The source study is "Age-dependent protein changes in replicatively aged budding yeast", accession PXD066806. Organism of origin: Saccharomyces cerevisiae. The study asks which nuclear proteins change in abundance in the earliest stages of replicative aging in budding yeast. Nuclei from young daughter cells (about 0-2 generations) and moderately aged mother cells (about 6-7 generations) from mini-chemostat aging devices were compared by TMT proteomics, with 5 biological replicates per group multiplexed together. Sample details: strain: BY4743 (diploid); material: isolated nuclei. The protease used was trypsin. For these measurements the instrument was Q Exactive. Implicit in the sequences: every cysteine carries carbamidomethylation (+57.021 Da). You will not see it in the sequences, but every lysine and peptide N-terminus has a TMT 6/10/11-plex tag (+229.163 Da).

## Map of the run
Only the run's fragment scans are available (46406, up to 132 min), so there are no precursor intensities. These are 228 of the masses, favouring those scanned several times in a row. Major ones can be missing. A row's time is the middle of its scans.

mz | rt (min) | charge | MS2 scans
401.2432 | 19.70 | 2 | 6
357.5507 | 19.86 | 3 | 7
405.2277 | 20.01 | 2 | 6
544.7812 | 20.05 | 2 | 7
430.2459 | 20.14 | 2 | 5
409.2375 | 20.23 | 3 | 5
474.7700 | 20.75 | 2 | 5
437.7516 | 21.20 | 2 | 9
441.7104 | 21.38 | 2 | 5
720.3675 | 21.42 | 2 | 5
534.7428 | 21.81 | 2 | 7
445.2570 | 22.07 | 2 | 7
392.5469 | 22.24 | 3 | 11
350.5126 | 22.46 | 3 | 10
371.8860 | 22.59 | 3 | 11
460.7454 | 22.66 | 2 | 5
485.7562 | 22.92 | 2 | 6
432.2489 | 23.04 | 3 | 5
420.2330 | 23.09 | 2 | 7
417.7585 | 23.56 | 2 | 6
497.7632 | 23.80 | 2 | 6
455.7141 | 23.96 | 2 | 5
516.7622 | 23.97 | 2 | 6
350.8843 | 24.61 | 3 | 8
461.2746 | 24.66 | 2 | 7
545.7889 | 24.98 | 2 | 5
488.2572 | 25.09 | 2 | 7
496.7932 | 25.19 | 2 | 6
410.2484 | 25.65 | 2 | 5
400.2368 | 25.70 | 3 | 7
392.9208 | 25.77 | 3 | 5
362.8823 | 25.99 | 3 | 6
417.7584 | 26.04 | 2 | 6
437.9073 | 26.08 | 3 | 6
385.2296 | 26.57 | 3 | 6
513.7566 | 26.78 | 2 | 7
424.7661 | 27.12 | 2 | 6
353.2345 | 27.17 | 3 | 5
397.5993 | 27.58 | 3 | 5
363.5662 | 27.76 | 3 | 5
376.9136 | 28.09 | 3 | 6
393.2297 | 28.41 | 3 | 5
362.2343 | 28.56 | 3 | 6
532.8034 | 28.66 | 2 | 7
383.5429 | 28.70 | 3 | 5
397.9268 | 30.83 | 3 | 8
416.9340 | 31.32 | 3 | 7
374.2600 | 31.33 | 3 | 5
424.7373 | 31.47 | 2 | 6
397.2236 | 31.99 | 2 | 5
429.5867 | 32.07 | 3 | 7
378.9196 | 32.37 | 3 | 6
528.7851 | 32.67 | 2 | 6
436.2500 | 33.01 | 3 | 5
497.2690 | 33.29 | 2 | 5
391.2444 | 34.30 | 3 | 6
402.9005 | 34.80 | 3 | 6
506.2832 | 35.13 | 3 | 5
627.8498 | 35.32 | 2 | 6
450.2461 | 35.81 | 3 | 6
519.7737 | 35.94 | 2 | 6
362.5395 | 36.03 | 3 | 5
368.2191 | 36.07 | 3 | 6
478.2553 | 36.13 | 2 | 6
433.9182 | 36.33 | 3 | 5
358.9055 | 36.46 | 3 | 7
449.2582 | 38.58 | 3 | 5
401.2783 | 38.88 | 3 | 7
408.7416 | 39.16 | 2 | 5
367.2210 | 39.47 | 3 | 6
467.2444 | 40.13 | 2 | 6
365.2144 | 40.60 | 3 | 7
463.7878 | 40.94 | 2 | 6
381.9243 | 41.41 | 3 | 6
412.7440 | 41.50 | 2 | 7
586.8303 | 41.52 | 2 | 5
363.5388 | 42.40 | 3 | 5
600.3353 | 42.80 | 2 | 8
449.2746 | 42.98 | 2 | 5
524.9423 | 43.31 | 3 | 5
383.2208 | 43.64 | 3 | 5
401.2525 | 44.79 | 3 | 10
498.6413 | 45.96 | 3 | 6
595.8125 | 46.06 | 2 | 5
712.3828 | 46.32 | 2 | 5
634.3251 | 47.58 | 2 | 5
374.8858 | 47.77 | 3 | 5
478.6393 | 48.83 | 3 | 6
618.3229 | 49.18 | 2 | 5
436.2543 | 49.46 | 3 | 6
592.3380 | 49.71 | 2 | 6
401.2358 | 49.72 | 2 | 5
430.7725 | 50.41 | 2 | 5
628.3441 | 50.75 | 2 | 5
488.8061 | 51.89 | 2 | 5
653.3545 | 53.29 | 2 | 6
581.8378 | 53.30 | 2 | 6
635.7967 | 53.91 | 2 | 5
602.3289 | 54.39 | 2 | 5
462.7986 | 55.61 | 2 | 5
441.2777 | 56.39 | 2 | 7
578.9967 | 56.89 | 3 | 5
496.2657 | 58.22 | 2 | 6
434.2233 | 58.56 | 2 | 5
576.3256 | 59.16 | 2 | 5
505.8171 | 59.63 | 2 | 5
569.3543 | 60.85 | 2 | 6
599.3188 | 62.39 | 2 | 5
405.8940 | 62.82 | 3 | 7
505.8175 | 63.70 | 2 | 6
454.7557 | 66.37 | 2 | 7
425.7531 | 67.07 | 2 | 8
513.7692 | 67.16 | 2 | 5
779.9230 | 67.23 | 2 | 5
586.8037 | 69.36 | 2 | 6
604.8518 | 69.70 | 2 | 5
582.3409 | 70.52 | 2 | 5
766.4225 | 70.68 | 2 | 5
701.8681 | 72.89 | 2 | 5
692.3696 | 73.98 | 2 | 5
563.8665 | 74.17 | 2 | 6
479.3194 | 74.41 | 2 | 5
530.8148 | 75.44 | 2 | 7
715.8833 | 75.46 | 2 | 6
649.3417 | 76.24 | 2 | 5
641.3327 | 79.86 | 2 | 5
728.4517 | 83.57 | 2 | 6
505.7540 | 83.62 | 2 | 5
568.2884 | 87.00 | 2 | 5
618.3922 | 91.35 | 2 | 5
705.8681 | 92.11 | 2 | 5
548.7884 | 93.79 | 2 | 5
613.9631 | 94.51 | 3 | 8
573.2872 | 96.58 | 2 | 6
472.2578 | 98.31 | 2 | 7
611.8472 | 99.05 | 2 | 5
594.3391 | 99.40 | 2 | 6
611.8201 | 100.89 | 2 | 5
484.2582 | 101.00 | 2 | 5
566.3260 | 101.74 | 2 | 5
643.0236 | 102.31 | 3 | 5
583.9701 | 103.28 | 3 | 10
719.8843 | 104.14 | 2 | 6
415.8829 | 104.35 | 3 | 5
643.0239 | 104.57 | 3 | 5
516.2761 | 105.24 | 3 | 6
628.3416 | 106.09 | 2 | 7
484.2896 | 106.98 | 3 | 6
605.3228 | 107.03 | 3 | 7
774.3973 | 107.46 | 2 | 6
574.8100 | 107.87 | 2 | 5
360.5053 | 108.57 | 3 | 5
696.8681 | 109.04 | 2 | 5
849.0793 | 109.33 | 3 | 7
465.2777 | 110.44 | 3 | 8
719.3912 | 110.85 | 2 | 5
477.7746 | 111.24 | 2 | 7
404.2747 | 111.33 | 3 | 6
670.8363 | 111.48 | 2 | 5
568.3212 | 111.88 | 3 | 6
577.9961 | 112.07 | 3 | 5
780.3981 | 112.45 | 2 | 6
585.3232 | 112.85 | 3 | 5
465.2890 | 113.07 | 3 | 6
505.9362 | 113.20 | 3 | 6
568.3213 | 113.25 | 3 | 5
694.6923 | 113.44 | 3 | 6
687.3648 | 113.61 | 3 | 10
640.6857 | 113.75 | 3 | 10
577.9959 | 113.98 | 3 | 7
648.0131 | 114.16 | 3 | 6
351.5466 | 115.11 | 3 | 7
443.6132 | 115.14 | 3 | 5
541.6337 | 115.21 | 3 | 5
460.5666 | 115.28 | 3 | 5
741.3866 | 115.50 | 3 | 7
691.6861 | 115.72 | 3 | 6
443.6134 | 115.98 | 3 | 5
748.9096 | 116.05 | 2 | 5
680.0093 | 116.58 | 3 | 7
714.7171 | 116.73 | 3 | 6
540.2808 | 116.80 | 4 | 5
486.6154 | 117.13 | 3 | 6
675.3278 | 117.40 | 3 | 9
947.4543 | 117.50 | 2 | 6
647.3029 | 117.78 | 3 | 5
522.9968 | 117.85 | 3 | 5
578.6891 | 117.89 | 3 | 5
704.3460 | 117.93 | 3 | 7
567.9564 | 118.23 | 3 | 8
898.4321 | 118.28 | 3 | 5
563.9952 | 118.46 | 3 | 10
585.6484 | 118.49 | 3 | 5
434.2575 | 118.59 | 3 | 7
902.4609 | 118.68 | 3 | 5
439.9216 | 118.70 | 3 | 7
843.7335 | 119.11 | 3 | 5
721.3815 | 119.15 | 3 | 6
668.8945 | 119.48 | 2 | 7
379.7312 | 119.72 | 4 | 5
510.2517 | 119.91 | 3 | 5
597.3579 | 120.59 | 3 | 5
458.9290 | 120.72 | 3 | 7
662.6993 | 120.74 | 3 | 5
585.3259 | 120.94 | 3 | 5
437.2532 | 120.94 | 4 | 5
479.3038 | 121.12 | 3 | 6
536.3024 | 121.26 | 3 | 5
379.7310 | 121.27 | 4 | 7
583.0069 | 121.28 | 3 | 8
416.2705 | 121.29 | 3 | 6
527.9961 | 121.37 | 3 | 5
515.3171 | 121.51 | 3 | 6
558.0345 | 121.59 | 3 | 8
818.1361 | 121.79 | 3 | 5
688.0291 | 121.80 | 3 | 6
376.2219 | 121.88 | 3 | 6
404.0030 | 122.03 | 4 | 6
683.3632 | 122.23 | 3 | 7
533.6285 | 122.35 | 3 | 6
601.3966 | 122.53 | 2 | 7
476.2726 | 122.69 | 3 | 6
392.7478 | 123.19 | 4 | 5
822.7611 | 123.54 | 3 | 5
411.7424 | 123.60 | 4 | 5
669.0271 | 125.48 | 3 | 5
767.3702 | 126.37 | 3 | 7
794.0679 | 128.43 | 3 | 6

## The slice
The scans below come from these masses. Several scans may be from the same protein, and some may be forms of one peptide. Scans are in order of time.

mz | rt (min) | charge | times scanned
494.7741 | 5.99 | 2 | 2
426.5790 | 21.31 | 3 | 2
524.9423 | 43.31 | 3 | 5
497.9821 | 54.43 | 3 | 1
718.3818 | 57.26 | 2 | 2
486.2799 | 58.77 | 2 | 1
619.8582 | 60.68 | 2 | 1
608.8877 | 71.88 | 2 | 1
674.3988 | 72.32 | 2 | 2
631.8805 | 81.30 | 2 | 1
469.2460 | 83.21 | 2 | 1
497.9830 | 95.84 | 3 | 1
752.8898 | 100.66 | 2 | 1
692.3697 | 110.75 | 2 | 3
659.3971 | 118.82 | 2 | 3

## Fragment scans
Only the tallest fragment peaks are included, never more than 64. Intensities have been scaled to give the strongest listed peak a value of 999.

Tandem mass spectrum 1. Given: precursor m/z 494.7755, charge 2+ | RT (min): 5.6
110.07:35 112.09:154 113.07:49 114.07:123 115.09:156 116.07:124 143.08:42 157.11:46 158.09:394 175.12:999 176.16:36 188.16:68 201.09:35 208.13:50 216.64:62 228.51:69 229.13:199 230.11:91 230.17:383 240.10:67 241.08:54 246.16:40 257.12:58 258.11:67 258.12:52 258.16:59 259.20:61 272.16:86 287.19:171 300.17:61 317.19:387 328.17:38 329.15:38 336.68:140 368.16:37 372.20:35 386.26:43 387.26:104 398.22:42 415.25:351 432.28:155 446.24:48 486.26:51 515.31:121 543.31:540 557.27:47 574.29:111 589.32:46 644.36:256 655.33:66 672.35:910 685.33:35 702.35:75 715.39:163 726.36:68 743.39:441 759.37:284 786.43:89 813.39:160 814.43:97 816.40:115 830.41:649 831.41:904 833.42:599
Fragment assignments: 175.12 y1, 246.16 y2, 317.19 y3, 446.24 y4, 574.29 y5, 702.35 y6, 287.19 b1, 415.25 b2, 543.31 b3, 672.35 b4, 743.39 b5, 814.43 b6, 157.11 y1-H2O, 158.09 y1-NH3, 229.13 y2-NH3, 300.17 y3-NH3, 557.27 y5-NH3, 685.33 y6-NH3, 398.22 b2-NH3, 655.33 b4-NH3, 726.36 b5-NH3, 259.20 a1, 387.26 a2, 515.31 a3, 644.36 a4, 715.39 a5, 786.43 a6, 486.26 p-NH3²⁺, 115.09 int(AA-CO), 143.08 int(AA), 201.09 int(EA), 230.11 int(QE-CO), 240.10 int(QE-H2O), 257.12 int(QQ), 258.11 int(QE), 329.15 int(QEA), 112.09 imm. R-NH3, 230.17 cleaved tag
What it could be:
1) GQQEAAR (fairly confident)
From: Phosphoglycerate mutase 1 (GPM1, P00950)

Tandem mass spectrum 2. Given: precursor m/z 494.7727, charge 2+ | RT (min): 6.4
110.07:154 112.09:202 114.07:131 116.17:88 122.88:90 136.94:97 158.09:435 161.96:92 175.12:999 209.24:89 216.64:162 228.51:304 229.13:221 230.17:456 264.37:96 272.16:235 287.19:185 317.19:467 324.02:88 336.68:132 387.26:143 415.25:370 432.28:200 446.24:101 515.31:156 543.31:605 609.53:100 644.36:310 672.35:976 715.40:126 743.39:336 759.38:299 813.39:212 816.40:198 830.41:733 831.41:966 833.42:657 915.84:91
The same precursor as scan 1. Shared peaks include scan 1's b1, b2, b3, b4, b5, y1, y3 and y4.
Fragment assignments: 175.12 y1, 317.19 y3, 446.24 y4, 287.19 b1, 415.25 b2, 543.31 b3, 672.35 b4, 743.39 b5, 158.09 y1-NH3, 229.13 y2-NH3, 387.26 a2, 515.31 a3, 644.36 a4, 715.40 a5, 112.09 imm. R-NH3, 230.17 cleaved tag
What it could be:
1) GQQEAAR (confident)
From: Phosphoglycerate mutase 1 (GPM1, P00950)

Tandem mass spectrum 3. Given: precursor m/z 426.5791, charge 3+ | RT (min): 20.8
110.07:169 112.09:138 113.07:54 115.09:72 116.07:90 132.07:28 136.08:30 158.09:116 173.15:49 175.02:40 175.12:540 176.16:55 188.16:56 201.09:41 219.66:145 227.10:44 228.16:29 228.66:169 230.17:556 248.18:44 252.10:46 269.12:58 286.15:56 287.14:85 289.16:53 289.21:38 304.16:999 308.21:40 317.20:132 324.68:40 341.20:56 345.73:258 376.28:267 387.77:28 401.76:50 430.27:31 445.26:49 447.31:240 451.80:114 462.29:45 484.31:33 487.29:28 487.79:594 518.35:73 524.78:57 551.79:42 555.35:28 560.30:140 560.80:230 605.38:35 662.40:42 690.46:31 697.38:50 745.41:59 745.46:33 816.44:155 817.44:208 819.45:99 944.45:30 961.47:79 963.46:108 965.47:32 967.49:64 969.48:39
Fragment assignments: 175.12 y1, 304.16 y2, 317.20 b1, 445.26 b2, 401.76 b3²⁺, 430.27 b4²⁺, 487.79 b5²⁺, 158.09 y1-NH3, 286.15 y2-H2O, 287.14 y2-NH3, 816.44 y5-NH3, 289.21 a1, 112.09 imm. R-NH3, 230.17 cleaved tag
What it could be:
1) SQKGDER (confident)
From: Phosphoglycerate mutase 1 (GPM1, P00950)

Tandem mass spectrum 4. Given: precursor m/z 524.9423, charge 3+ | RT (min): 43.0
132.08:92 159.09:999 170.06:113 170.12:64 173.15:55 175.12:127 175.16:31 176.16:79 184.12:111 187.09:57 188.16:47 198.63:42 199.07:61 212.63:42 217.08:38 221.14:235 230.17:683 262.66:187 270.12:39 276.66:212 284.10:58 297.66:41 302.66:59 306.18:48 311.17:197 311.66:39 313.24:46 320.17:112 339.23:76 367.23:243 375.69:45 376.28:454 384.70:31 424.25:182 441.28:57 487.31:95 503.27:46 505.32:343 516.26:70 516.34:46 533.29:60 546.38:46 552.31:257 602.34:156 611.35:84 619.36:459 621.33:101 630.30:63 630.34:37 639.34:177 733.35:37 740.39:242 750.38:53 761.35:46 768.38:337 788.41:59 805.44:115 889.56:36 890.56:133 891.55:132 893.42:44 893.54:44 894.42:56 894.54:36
Fragment assignments: 376.28 y1, 505.32 y2, 619.36 y3, 805.44 y4, 367.23 b1, 184.12 b1²⁺, 424.25 b2, 212.63 b2²⁺, 552.31 b3, 276.66 b3²⁺, 639.34 b4, 320.17 b4²⁺, 768.38 b5, 384.70 b5²⁺, 487.31 y2-H2O, 602.34 y3-NH3, 788.41 y4-NH3, 621.33 b4-H2O, 311.17 b4-H2O²⁺, 311.66 b4-NH3²⁺, 750.38 b5-H2O, 375.69 b5-H2O²⁺, 339.23 a1, 611.35 a4, 740.39 a5, 199.07 int(SE-H2O), 217.08 int(SE), 159.09 imm. W, 230.17 cleaved tag
What it could be:
1) HGQSEWNEK (confident)
From: Phosphoglycerate mutase 1 (GPM1, P00950)

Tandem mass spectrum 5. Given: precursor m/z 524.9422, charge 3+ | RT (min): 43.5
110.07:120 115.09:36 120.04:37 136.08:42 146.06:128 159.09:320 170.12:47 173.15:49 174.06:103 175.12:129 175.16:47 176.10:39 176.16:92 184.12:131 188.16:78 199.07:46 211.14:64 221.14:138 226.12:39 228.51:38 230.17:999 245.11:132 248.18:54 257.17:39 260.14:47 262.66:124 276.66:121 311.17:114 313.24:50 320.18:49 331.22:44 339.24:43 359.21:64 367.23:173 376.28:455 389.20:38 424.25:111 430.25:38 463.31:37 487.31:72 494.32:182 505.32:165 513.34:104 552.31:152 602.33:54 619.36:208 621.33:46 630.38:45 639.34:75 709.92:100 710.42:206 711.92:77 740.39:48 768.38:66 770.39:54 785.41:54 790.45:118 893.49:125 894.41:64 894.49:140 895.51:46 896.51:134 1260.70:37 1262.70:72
The same precursor as scan 4. Shared peaks include scan 4's b3, b3²⁺, b4, b4²⁺, b5, y1, y2 and y3.
Fragment assignments: 376.28 y1, 505.32 y2, 619.36 y3, 367.23 b1, 184.12 b1²⁺, 424.25 b2, 552.31 b3, 276.66 b3²⁺, 639.34 b4, 320.18 b4²⁺, 768.38 b5, 487.31 y2-H2O, 602.33 y3-NH3, 621.33 b4-H2O, 311.17 b4-H2O²⁺, 339.24 a1, 740.39 a5, 110.07 imm. H, 159.09 imm. W, 230.17 cleaved tag
What it could be:
1) HGQSEWNEK (confident)
From: Phosphoglycerate mutase 1 (GPM1, P00950)

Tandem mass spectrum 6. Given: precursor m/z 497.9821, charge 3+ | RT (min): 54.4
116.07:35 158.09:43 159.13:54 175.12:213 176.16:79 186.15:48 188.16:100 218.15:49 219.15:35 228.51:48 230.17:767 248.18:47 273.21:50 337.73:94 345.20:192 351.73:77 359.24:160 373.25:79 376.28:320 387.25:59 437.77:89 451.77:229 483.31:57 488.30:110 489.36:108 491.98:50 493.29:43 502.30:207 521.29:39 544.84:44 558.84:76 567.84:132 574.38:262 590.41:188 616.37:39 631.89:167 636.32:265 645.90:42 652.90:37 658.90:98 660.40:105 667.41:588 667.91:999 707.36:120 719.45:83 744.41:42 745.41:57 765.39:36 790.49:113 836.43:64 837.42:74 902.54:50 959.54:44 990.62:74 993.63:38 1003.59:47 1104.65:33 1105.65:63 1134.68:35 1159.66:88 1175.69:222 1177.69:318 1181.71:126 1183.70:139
Fragment assignments: 376.28 y1, 489.36 y2, 590.41 y3, 719.45 y4, 790.49 y5, 574.38 y6²⁺, 345.20 b1, 351.73 b2²⁺, 387.25 b3²⁺, 902.54 b4, 451.77 b4²⁺, 1003.59 b5, 502.30 b5²⁺, 558.84 b6²⁺, 493.29 b5-H2O²⁺, 491.98 p-H2O³⁺, 230.17 cleaved tag
What it could be:
1) DKAETLK (confident)
From: Phosphoglycerate mutase 1 (GPM1, P00950)

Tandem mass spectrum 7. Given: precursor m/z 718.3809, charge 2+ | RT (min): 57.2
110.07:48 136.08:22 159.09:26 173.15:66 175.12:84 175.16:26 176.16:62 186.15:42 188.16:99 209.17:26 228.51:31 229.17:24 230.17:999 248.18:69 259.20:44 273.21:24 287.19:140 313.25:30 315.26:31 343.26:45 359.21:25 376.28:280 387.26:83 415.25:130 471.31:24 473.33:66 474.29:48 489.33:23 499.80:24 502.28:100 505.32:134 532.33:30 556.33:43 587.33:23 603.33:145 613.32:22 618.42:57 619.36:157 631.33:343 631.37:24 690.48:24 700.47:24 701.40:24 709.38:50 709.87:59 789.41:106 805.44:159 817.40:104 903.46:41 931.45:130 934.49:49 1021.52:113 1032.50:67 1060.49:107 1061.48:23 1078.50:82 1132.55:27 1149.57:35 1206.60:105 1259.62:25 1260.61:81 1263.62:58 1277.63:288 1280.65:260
Against scan 5, this peptide measures about 137.06 Da lighter. Shared peaks include that scan's y1, y2 and y3. Shifted by that mass: scan 5's b2 to 287.19 (b1 here), b3 to 415.25 (b2 here), b4 to 502.28 (b3 here), b5 to 631.33 (b4 here).
Fragment assignments: 376.28 y1, 505.32 y2, 619.36 y3, 805.44 y4, 934.49 y5, 1021.52 y6, 1149.57 y7, 287.19 b1, 415.25 b2, 502.28 b3, 631.33 b4, 817.40 b5, 931.45 b6, 1060.49 b7, 1132.55 y7-NH3, 613.32 b4-H2O, 259.20 a1, 387.26 a2, 474.29 a3, 603.33 a4, 789.41 a5, 903.46 a6, 1032.50 a7, 709.38 p-H2O²⁺, 709.87 p-NH3²⁺, 159.09 imm. W, 230.17 cleaved tag
What it could be:
1) GQSEWNEK (confident)
From: Phosphoglycerate mutase 1 (GPM1, P00950)

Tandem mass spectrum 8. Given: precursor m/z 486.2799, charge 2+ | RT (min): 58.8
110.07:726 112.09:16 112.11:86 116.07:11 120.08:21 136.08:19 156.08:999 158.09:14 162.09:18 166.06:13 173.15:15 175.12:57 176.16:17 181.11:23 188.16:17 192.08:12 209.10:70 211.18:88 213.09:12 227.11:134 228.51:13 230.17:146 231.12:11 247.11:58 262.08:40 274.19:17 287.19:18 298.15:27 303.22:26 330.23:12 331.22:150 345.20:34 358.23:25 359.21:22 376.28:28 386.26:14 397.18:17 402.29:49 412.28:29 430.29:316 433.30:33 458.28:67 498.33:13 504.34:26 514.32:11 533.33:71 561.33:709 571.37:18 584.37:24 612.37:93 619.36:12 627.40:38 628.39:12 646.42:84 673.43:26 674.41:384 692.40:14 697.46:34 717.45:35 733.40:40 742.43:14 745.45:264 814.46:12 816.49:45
Fragment assignments: 156.08 y1, 227.11 y2, 298.15 y3, 331.22 b1, 430.29 b2, 561.33 b3, 674.41 b4, 745.45 b5, 816.49 b6, 209.10 y2-H2O, 412.28 b2-H2O, 303.22 a1, 402.29 a2, 533.33 a3, 646.42 a4, 717.45 a5, 231.12 int(VM), 110.07 imm. H, 230.17 cleaved tag
What it could be:
1) TVMIAAH (confident)
From: Phosphoglycerate mutase 1 (GPM1, P00950)

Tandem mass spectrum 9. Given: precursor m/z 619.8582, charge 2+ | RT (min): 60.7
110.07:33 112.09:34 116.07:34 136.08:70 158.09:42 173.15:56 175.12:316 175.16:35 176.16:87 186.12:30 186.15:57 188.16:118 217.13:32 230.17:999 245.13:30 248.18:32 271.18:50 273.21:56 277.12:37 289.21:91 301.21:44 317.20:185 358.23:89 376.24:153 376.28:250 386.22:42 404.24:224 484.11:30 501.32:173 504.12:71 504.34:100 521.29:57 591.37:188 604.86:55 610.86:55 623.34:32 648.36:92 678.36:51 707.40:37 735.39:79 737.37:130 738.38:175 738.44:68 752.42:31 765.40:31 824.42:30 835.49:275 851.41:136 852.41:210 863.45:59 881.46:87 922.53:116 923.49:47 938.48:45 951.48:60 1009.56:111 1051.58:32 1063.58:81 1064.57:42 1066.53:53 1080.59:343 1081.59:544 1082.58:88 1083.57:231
Fragment assignments: 376.28 y1, 504.34 y2, 591.37 y3, 738.44 y4, 835.49 y5, 922.53 y6, 317.20 b1, 404.24 b2, 648.36 b4, 735.39 b5, 863.45 b6, 386.22 b2-H2O, 289.21 a1, 376.24 a2, 707.40 a5, 610.86 p-H2O²⁺, 230.17 cleaved tag
What it could be:
1) SSPFSQK (confident)
From: Phosphoglycerate mutase 1 (GPM1, P00950)

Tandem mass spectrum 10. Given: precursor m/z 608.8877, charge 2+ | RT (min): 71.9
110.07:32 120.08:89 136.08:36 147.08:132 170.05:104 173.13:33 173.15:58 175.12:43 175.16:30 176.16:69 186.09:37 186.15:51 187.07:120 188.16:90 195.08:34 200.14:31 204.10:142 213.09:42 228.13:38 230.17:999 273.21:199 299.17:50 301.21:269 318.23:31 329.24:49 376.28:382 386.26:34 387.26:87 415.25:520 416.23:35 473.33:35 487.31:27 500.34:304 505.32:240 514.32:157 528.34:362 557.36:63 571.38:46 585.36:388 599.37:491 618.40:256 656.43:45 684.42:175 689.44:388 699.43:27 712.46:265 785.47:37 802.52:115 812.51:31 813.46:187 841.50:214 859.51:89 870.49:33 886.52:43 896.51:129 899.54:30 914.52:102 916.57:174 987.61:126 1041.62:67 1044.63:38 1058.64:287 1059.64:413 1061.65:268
Fragment assignments: 376.28 y1, 505.32 y2, 618.40 y3, 689.44 y4, 802.52 y5, 916.57 y6, 301.21 b1, 415.25 b2, 528.34 b3, 599.37 b4, 712.46 b5, 841.50 b6, 487.31 y2-H2O, 899.54 y6-NH3, 273.21 a1, 387.26 a2, 500.34 a3, 571.38 a4, 200.14 int(NI-CO), 228.13 int(NI), 299.17 int(NIA), 230.17 cleaved tag
What it could be:
1) ANIALEK (confident)
From: Phosphoglycerate mutase 1 (GPM1, P00950)

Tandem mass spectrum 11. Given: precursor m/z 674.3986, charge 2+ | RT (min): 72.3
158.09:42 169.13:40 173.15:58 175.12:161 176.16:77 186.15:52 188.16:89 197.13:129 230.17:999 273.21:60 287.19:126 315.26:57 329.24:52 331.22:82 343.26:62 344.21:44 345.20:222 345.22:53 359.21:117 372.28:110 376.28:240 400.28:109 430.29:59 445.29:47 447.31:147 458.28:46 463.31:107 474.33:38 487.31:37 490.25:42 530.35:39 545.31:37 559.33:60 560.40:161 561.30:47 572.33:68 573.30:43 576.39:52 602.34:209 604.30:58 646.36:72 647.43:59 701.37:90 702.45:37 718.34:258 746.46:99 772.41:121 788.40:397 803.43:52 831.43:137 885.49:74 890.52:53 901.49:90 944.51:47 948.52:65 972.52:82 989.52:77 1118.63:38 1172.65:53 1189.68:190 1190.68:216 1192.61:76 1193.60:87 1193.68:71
Fragment assignments: 376.28 y1, 447.31 y2, 560.40 y3, 746.46 y5, 948.52 y7, 287.19 b1, 400.28 b2, 487.31 b3, 602.34 b4, 788.40 b6, 901.49 b7, 972.52 b8, 430.29 y2-NH3, 372.28 a2, 230.17 cleaved tag
What it could be:
1) GISDADIAK (confident)
From: Phosphoglycerate mutase 1 (GPM1, P00950)

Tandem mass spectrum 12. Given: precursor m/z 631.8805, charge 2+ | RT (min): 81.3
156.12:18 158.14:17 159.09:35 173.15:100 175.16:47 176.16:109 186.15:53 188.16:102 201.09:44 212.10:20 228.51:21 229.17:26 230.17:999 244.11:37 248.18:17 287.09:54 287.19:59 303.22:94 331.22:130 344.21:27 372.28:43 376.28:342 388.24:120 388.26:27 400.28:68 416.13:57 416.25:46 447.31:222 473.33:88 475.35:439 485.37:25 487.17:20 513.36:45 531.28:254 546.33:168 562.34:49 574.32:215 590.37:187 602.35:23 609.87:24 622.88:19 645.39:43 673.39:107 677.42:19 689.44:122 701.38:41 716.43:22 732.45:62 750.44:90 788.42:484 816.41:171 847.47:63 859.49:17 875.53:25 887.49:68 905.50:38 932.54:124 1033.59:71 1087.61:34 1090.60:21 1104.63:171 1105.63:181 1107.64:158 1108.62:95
Fragment assignments: 376.28 y1, 475.35 y2, 590.37 y3, 689.44 y4, 875.53 y5, 932.54 y6, 331.22 b1, 388.24 b2, 574.32 b3, 673.39 b4, 788.42 b5, 887.49 b6, 303.22 a1, 546.33 a3, 645.39 a4, 859.49 a6, 622.88 p-H2O²⁺, 159.09 imm. W, 230.17 cleaved tag
What it could be:
1) TGWVDVK (confident)
From: Phosphoglycerate mutase 1 (GPM1, P00950)

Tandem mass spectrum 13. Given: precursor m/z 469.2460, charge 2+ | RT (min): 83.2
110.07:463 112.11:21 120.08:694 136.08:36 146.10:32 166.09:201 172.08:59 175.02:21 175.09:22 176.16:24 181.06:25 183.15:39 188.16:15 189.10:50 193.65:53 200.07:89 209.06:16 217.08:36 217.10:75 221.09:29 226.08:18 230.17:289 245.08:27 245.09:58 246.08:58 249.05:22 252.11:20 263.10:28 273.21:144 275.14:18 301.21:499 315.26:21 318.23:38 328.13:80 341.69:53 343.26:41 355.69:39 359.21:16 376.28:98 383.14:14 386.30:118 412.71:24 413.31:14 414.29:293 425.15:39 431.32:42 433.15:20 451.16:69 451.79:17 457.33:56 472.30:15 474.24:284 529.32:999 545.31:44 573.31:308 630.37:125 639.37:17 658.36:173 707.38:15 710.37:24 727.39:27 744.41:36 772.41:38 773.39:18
Fragment assignments: nothing assigned
What it could be: no reliable match

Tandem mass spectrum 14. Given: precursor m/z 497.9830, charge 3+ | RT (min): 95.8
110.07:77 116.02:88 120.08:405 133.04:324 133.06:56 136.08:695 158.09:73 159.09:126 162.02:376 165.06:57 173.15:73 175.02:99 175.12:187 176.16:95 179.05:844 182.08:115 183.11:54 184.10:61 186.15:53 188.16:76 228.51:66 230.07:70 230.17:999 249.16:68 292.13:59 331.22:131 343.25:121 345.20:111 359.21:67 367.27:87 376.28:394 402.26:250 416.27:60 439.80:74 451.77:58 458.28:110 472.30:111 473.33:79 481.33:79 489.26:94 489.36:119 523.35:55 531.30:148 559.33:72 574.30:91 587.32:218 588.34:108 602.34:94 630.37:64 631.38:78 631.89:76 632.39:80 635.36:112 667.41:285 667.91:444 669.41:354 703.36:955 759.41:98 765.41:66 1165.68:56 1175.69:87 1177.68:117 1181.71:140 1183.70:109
The same precursor as scan 6, but 41 min later. Shared peaks include that scan's b1, b4²⁺, y1 and y2.
Fragment assignments: 376.28 y1, 489.36 y2, 345.20 b1, 451.77 b4²⁺, 230.17 cleaved tag
What it could be:
1) DKAETLK (leaning)
From: Phosphoglycerate mutase 1 (GPM1, P00950), if the peptide is right

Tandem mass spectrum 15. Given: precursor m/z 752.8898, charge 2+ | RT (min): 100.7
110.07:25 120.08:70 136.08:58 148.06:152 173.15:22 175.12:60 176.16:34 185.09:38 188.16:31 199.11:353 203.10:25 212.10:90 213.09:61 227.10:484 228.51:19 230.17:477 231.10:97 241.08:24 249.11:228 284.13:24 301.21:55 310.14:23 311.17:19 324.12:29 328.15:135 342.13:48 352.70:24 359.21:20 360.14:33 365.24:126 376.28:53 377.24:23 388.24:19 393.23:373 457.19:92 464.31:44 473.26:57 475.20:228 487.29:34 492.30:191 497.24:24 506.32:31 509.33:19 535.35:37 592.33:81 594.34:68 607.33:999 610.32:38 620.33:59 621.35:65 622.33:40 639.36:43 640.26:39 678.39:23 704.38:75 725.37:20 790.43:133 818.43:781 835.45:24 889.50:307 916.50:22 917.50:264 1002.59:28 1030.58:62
Fragment assignments: 148.06 y1, 249.11 y2, 475.20 y4, 393.23 b1, 492.30 b2, 607.33 b3, 704.38 b4, 818.43 b5, 917.50 b6, 1030.58 b7, 231.10 y2-H2O, 360.14 y3-H2O, 457.19 y4-H2O, 365.24 a1, 464.31 a2, 790.43 a5, 889.50 a6, 1002.59 a7, 185.09 int(DP-CO), 199.11 int(PE-CO), 212.10 int(PN), 213.09 int(DP), 227.10 int(PE), 310.14 int(PET-H2O), 311.17 int(PNV), 328.15 int(PET), 136.08 imm. Y, 230.17 cleaved tag
What it could be:
1) YVDPNVLPETE (confident)
From: Phosphoglycerate mutase 1 (GPM1, P00950)

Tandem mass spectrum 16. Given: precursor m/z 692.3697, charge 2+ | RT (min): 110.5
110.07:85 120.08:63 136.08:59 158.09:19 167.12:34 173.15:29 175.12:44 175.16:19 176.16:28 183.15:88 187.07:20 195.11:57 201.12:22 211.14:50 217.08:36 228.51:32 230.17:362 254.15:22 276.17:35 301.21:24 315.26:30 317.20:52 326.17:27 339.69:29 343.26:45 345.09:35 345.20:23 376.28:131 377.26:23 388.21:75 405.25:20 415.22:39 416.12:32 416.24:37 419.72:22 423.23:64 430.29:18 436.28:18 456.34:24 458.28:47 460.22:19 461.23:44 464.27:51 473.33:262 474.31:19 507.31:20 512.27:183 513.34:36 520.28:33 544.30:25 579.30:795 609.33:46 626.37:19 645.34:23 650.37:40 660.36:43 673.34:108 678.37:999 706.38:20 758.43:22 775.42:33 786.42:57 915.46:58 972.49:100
Fragment assignments: 415.22 y4, 512.27 y5, 609.33 y6, 706.38 y7, 317.20 b1, 464.27 b2, 579.30 b3, 678.37 b4, 775.42 b5, 187.07 y2-H2O, 660.36 b4-H2O, 436.28 a2, 650.37 a4, 167.12 int(PP-CO), 183.15 int(PI-CO), 195.11 int(PP), 211.14 int(PI), 326.17 int(PID), 405.25 int(PPPI), 423.23 int(PPID), 520.28 int(PPPID), 120.08 imm. F, 230.17 cleaved tag
What it could be:
1) SFDVPPPPIDA (confident)
From: Phosphoglycerate mutase 1 (GPM1, P00950)

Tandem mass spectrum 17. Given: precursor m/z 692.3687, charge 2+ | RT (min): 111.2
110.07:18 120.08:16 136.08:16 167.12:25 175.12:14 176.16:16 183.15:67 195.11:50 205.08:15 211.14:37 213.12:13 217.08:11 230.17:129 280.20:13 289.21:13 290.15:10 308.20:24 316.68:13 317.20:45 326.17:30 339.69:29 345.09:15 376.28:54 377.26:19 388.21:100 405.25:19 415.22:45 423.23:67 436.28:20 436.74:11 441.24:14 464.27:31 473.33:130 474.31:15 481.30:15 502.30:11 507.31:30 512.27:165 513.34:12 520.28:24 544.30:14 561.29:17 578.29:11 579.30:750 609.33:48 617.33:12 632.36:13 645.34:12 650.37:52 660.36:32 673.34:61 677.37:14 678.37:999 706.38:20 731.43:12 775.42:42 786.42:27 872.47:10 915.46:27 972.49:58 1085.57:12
The same precursor as scan 16. Shared peaks include scan 16's b2, b3, b4, b5, y4, y5, y6 and y7.
Fragment assignments: 205.08 y2, 415.22 y4, 512.27 y5, 609.33 y6, 706.38 y7, 317.20 b1, 464.27 b2, 579.30 b3, 678.37 b4, 775.42 b5, 872.47 b6, 561.29 b3-H2O, 660.36 b4-H2O, 289.21 a1, 436.28 a2, 650.37 a4, 167.12 int(PP-CO), 183.15 int(PI-CO), 195.11 int(PP), 211.14 int(PI), 308.20 int(PPI), 326.17 int(PID), 405.25 int(PPPI), 423.23 int(PPID), 502.30 int(PPPPI), 520.28 int(PPPID), 617.33 int(PPPPID), 120.08 imm. F, 230.17 cleaved tag
What it could be:
1) SFDVPPPPIDA (confident)
From: Phosphoglycerate mutase 1 (GPM1, P00950)

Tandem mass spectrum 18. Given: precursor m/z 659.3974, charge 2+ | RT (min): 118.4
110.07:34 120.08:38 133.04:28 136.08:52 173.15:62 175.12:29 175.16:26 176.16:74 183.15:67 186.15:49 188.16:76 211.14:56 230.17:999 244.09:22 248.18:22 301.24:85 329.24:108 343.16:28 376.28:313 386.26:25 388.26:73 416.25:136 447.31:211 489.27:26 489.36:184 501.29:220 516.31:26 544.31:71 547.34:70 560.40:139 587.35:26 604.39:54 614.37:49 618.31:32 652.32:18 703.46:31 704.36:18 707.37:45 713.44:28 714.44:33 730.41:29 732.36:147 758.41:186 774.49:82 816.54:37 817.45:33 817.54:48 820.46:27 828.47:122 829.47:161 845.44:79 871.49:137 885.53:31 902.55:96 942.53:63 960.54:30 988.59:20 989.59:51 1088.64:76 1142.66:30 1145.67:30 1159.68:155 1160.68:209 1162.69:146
Fragment assignments: 376.28 y1, 447.31 y2, 560.40 y3, 774.49 y5, 902.55 y6, 416.25 b1, 544.31 b2, 758.41 b4, 871.49 b5, 942.53 b6, 885.53 y6-NH3, 388.26 a1, 516.31 a2, 730.41 a4, 343.16 int(QDV), 230.17 cleaved tag
What it could be:
1) WQDVIAK (fairly confident)
From: Phosphoglycerate mutase 1 (GPM1, P00950)

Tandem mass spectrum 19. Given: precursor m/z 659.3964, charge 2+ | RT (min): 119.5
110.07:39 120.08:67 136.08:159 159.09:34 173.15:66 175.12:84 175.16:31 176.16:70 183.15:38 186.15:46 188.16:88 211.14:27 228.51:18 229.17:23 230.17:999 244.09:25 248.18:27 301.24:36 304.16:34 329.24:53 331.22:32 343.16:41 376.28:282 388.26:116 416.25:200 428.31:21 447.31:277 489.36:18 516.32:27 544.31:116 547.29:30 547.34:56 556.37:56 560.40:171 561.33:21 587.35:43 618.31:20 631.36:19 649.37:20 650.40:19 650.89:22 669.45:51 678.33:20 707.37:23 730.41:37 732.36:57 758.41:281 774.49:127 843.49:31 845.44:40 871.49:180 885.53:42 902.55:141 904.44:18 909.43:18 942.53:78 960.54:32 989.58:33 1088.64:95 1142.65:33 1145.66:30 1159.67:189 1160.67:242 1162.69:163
Same precursor as scan 18. Shared peaks include that scan's b4, b5, b6, y1, y2, y3, y5 and y6.
Fragment assignments: 376.28 y1, 447.31 y2, 560.40 y3, 774.49 y5, 902.55 y6, 416.25 b1, 544.31 b2, 758.41 b4, 871.49 b5, 942.53 b6, 885.53 y6-NH3, 388.26 a1, 516.32 a2, 730.41 a4, 843.49 a5, 650.40 p-H2O²⁺, 650.89 p-NH3²⁺, 343.16 int(QDV), 159.09 imm. W, 230.17 cleaved tag
What it could be:
1) WQDVIAK (fairly confident)
From: Phosphoglycerate mutase 1 (GPM1, P00950)

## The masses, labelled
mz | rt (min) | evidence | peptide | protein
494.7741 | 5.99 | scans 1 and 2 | GQQEAAR | GPM1
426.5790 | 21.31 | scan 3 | SQKGDER | GPM1
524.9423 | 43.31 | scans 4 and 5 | HGQSEWNEK | GPM1
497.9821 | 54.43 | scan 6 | DKAETLK | GPM1
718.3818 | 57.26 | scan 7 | GQSEWNEK | GPM1
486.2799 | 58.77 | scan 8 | TVMIAAH | GPM1
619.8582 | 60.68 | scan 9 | SSPFSQK | GPM1
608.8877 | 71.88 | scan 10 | ANIALEK | GPM1
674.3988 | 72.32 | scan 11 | GISDADIAK | GPM1
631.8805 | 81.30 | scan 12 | TGWVDVK | GPM1
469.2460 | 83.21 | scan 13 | no label | -
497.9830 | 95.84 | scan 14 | DKAETLK (uncertain) | GPM1, if the peptide is right
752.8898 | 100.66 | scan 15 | YVDPNVLPETE | GPM1
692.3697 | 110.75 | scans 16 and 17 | SFDVPPPPIDA | GPM1
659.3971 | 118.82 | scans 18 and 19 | WQDVIAK | GPM1

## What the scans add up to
- Scans 1, 2, 3, 4, 5, 6, 7, 8, 9, 10, 11, 12, 15, 16, 17, 18 and 19: 13 peptides of Phosphoglycerate mutase 1 (GPM1, P00950). These scans cover residues 9-17, 21-27, 32-38, 65-71, 97-103, 116-137, 140-150, 163-169, 176-182 and 195-203 of its 247 residues. Scan 14 may belong here too.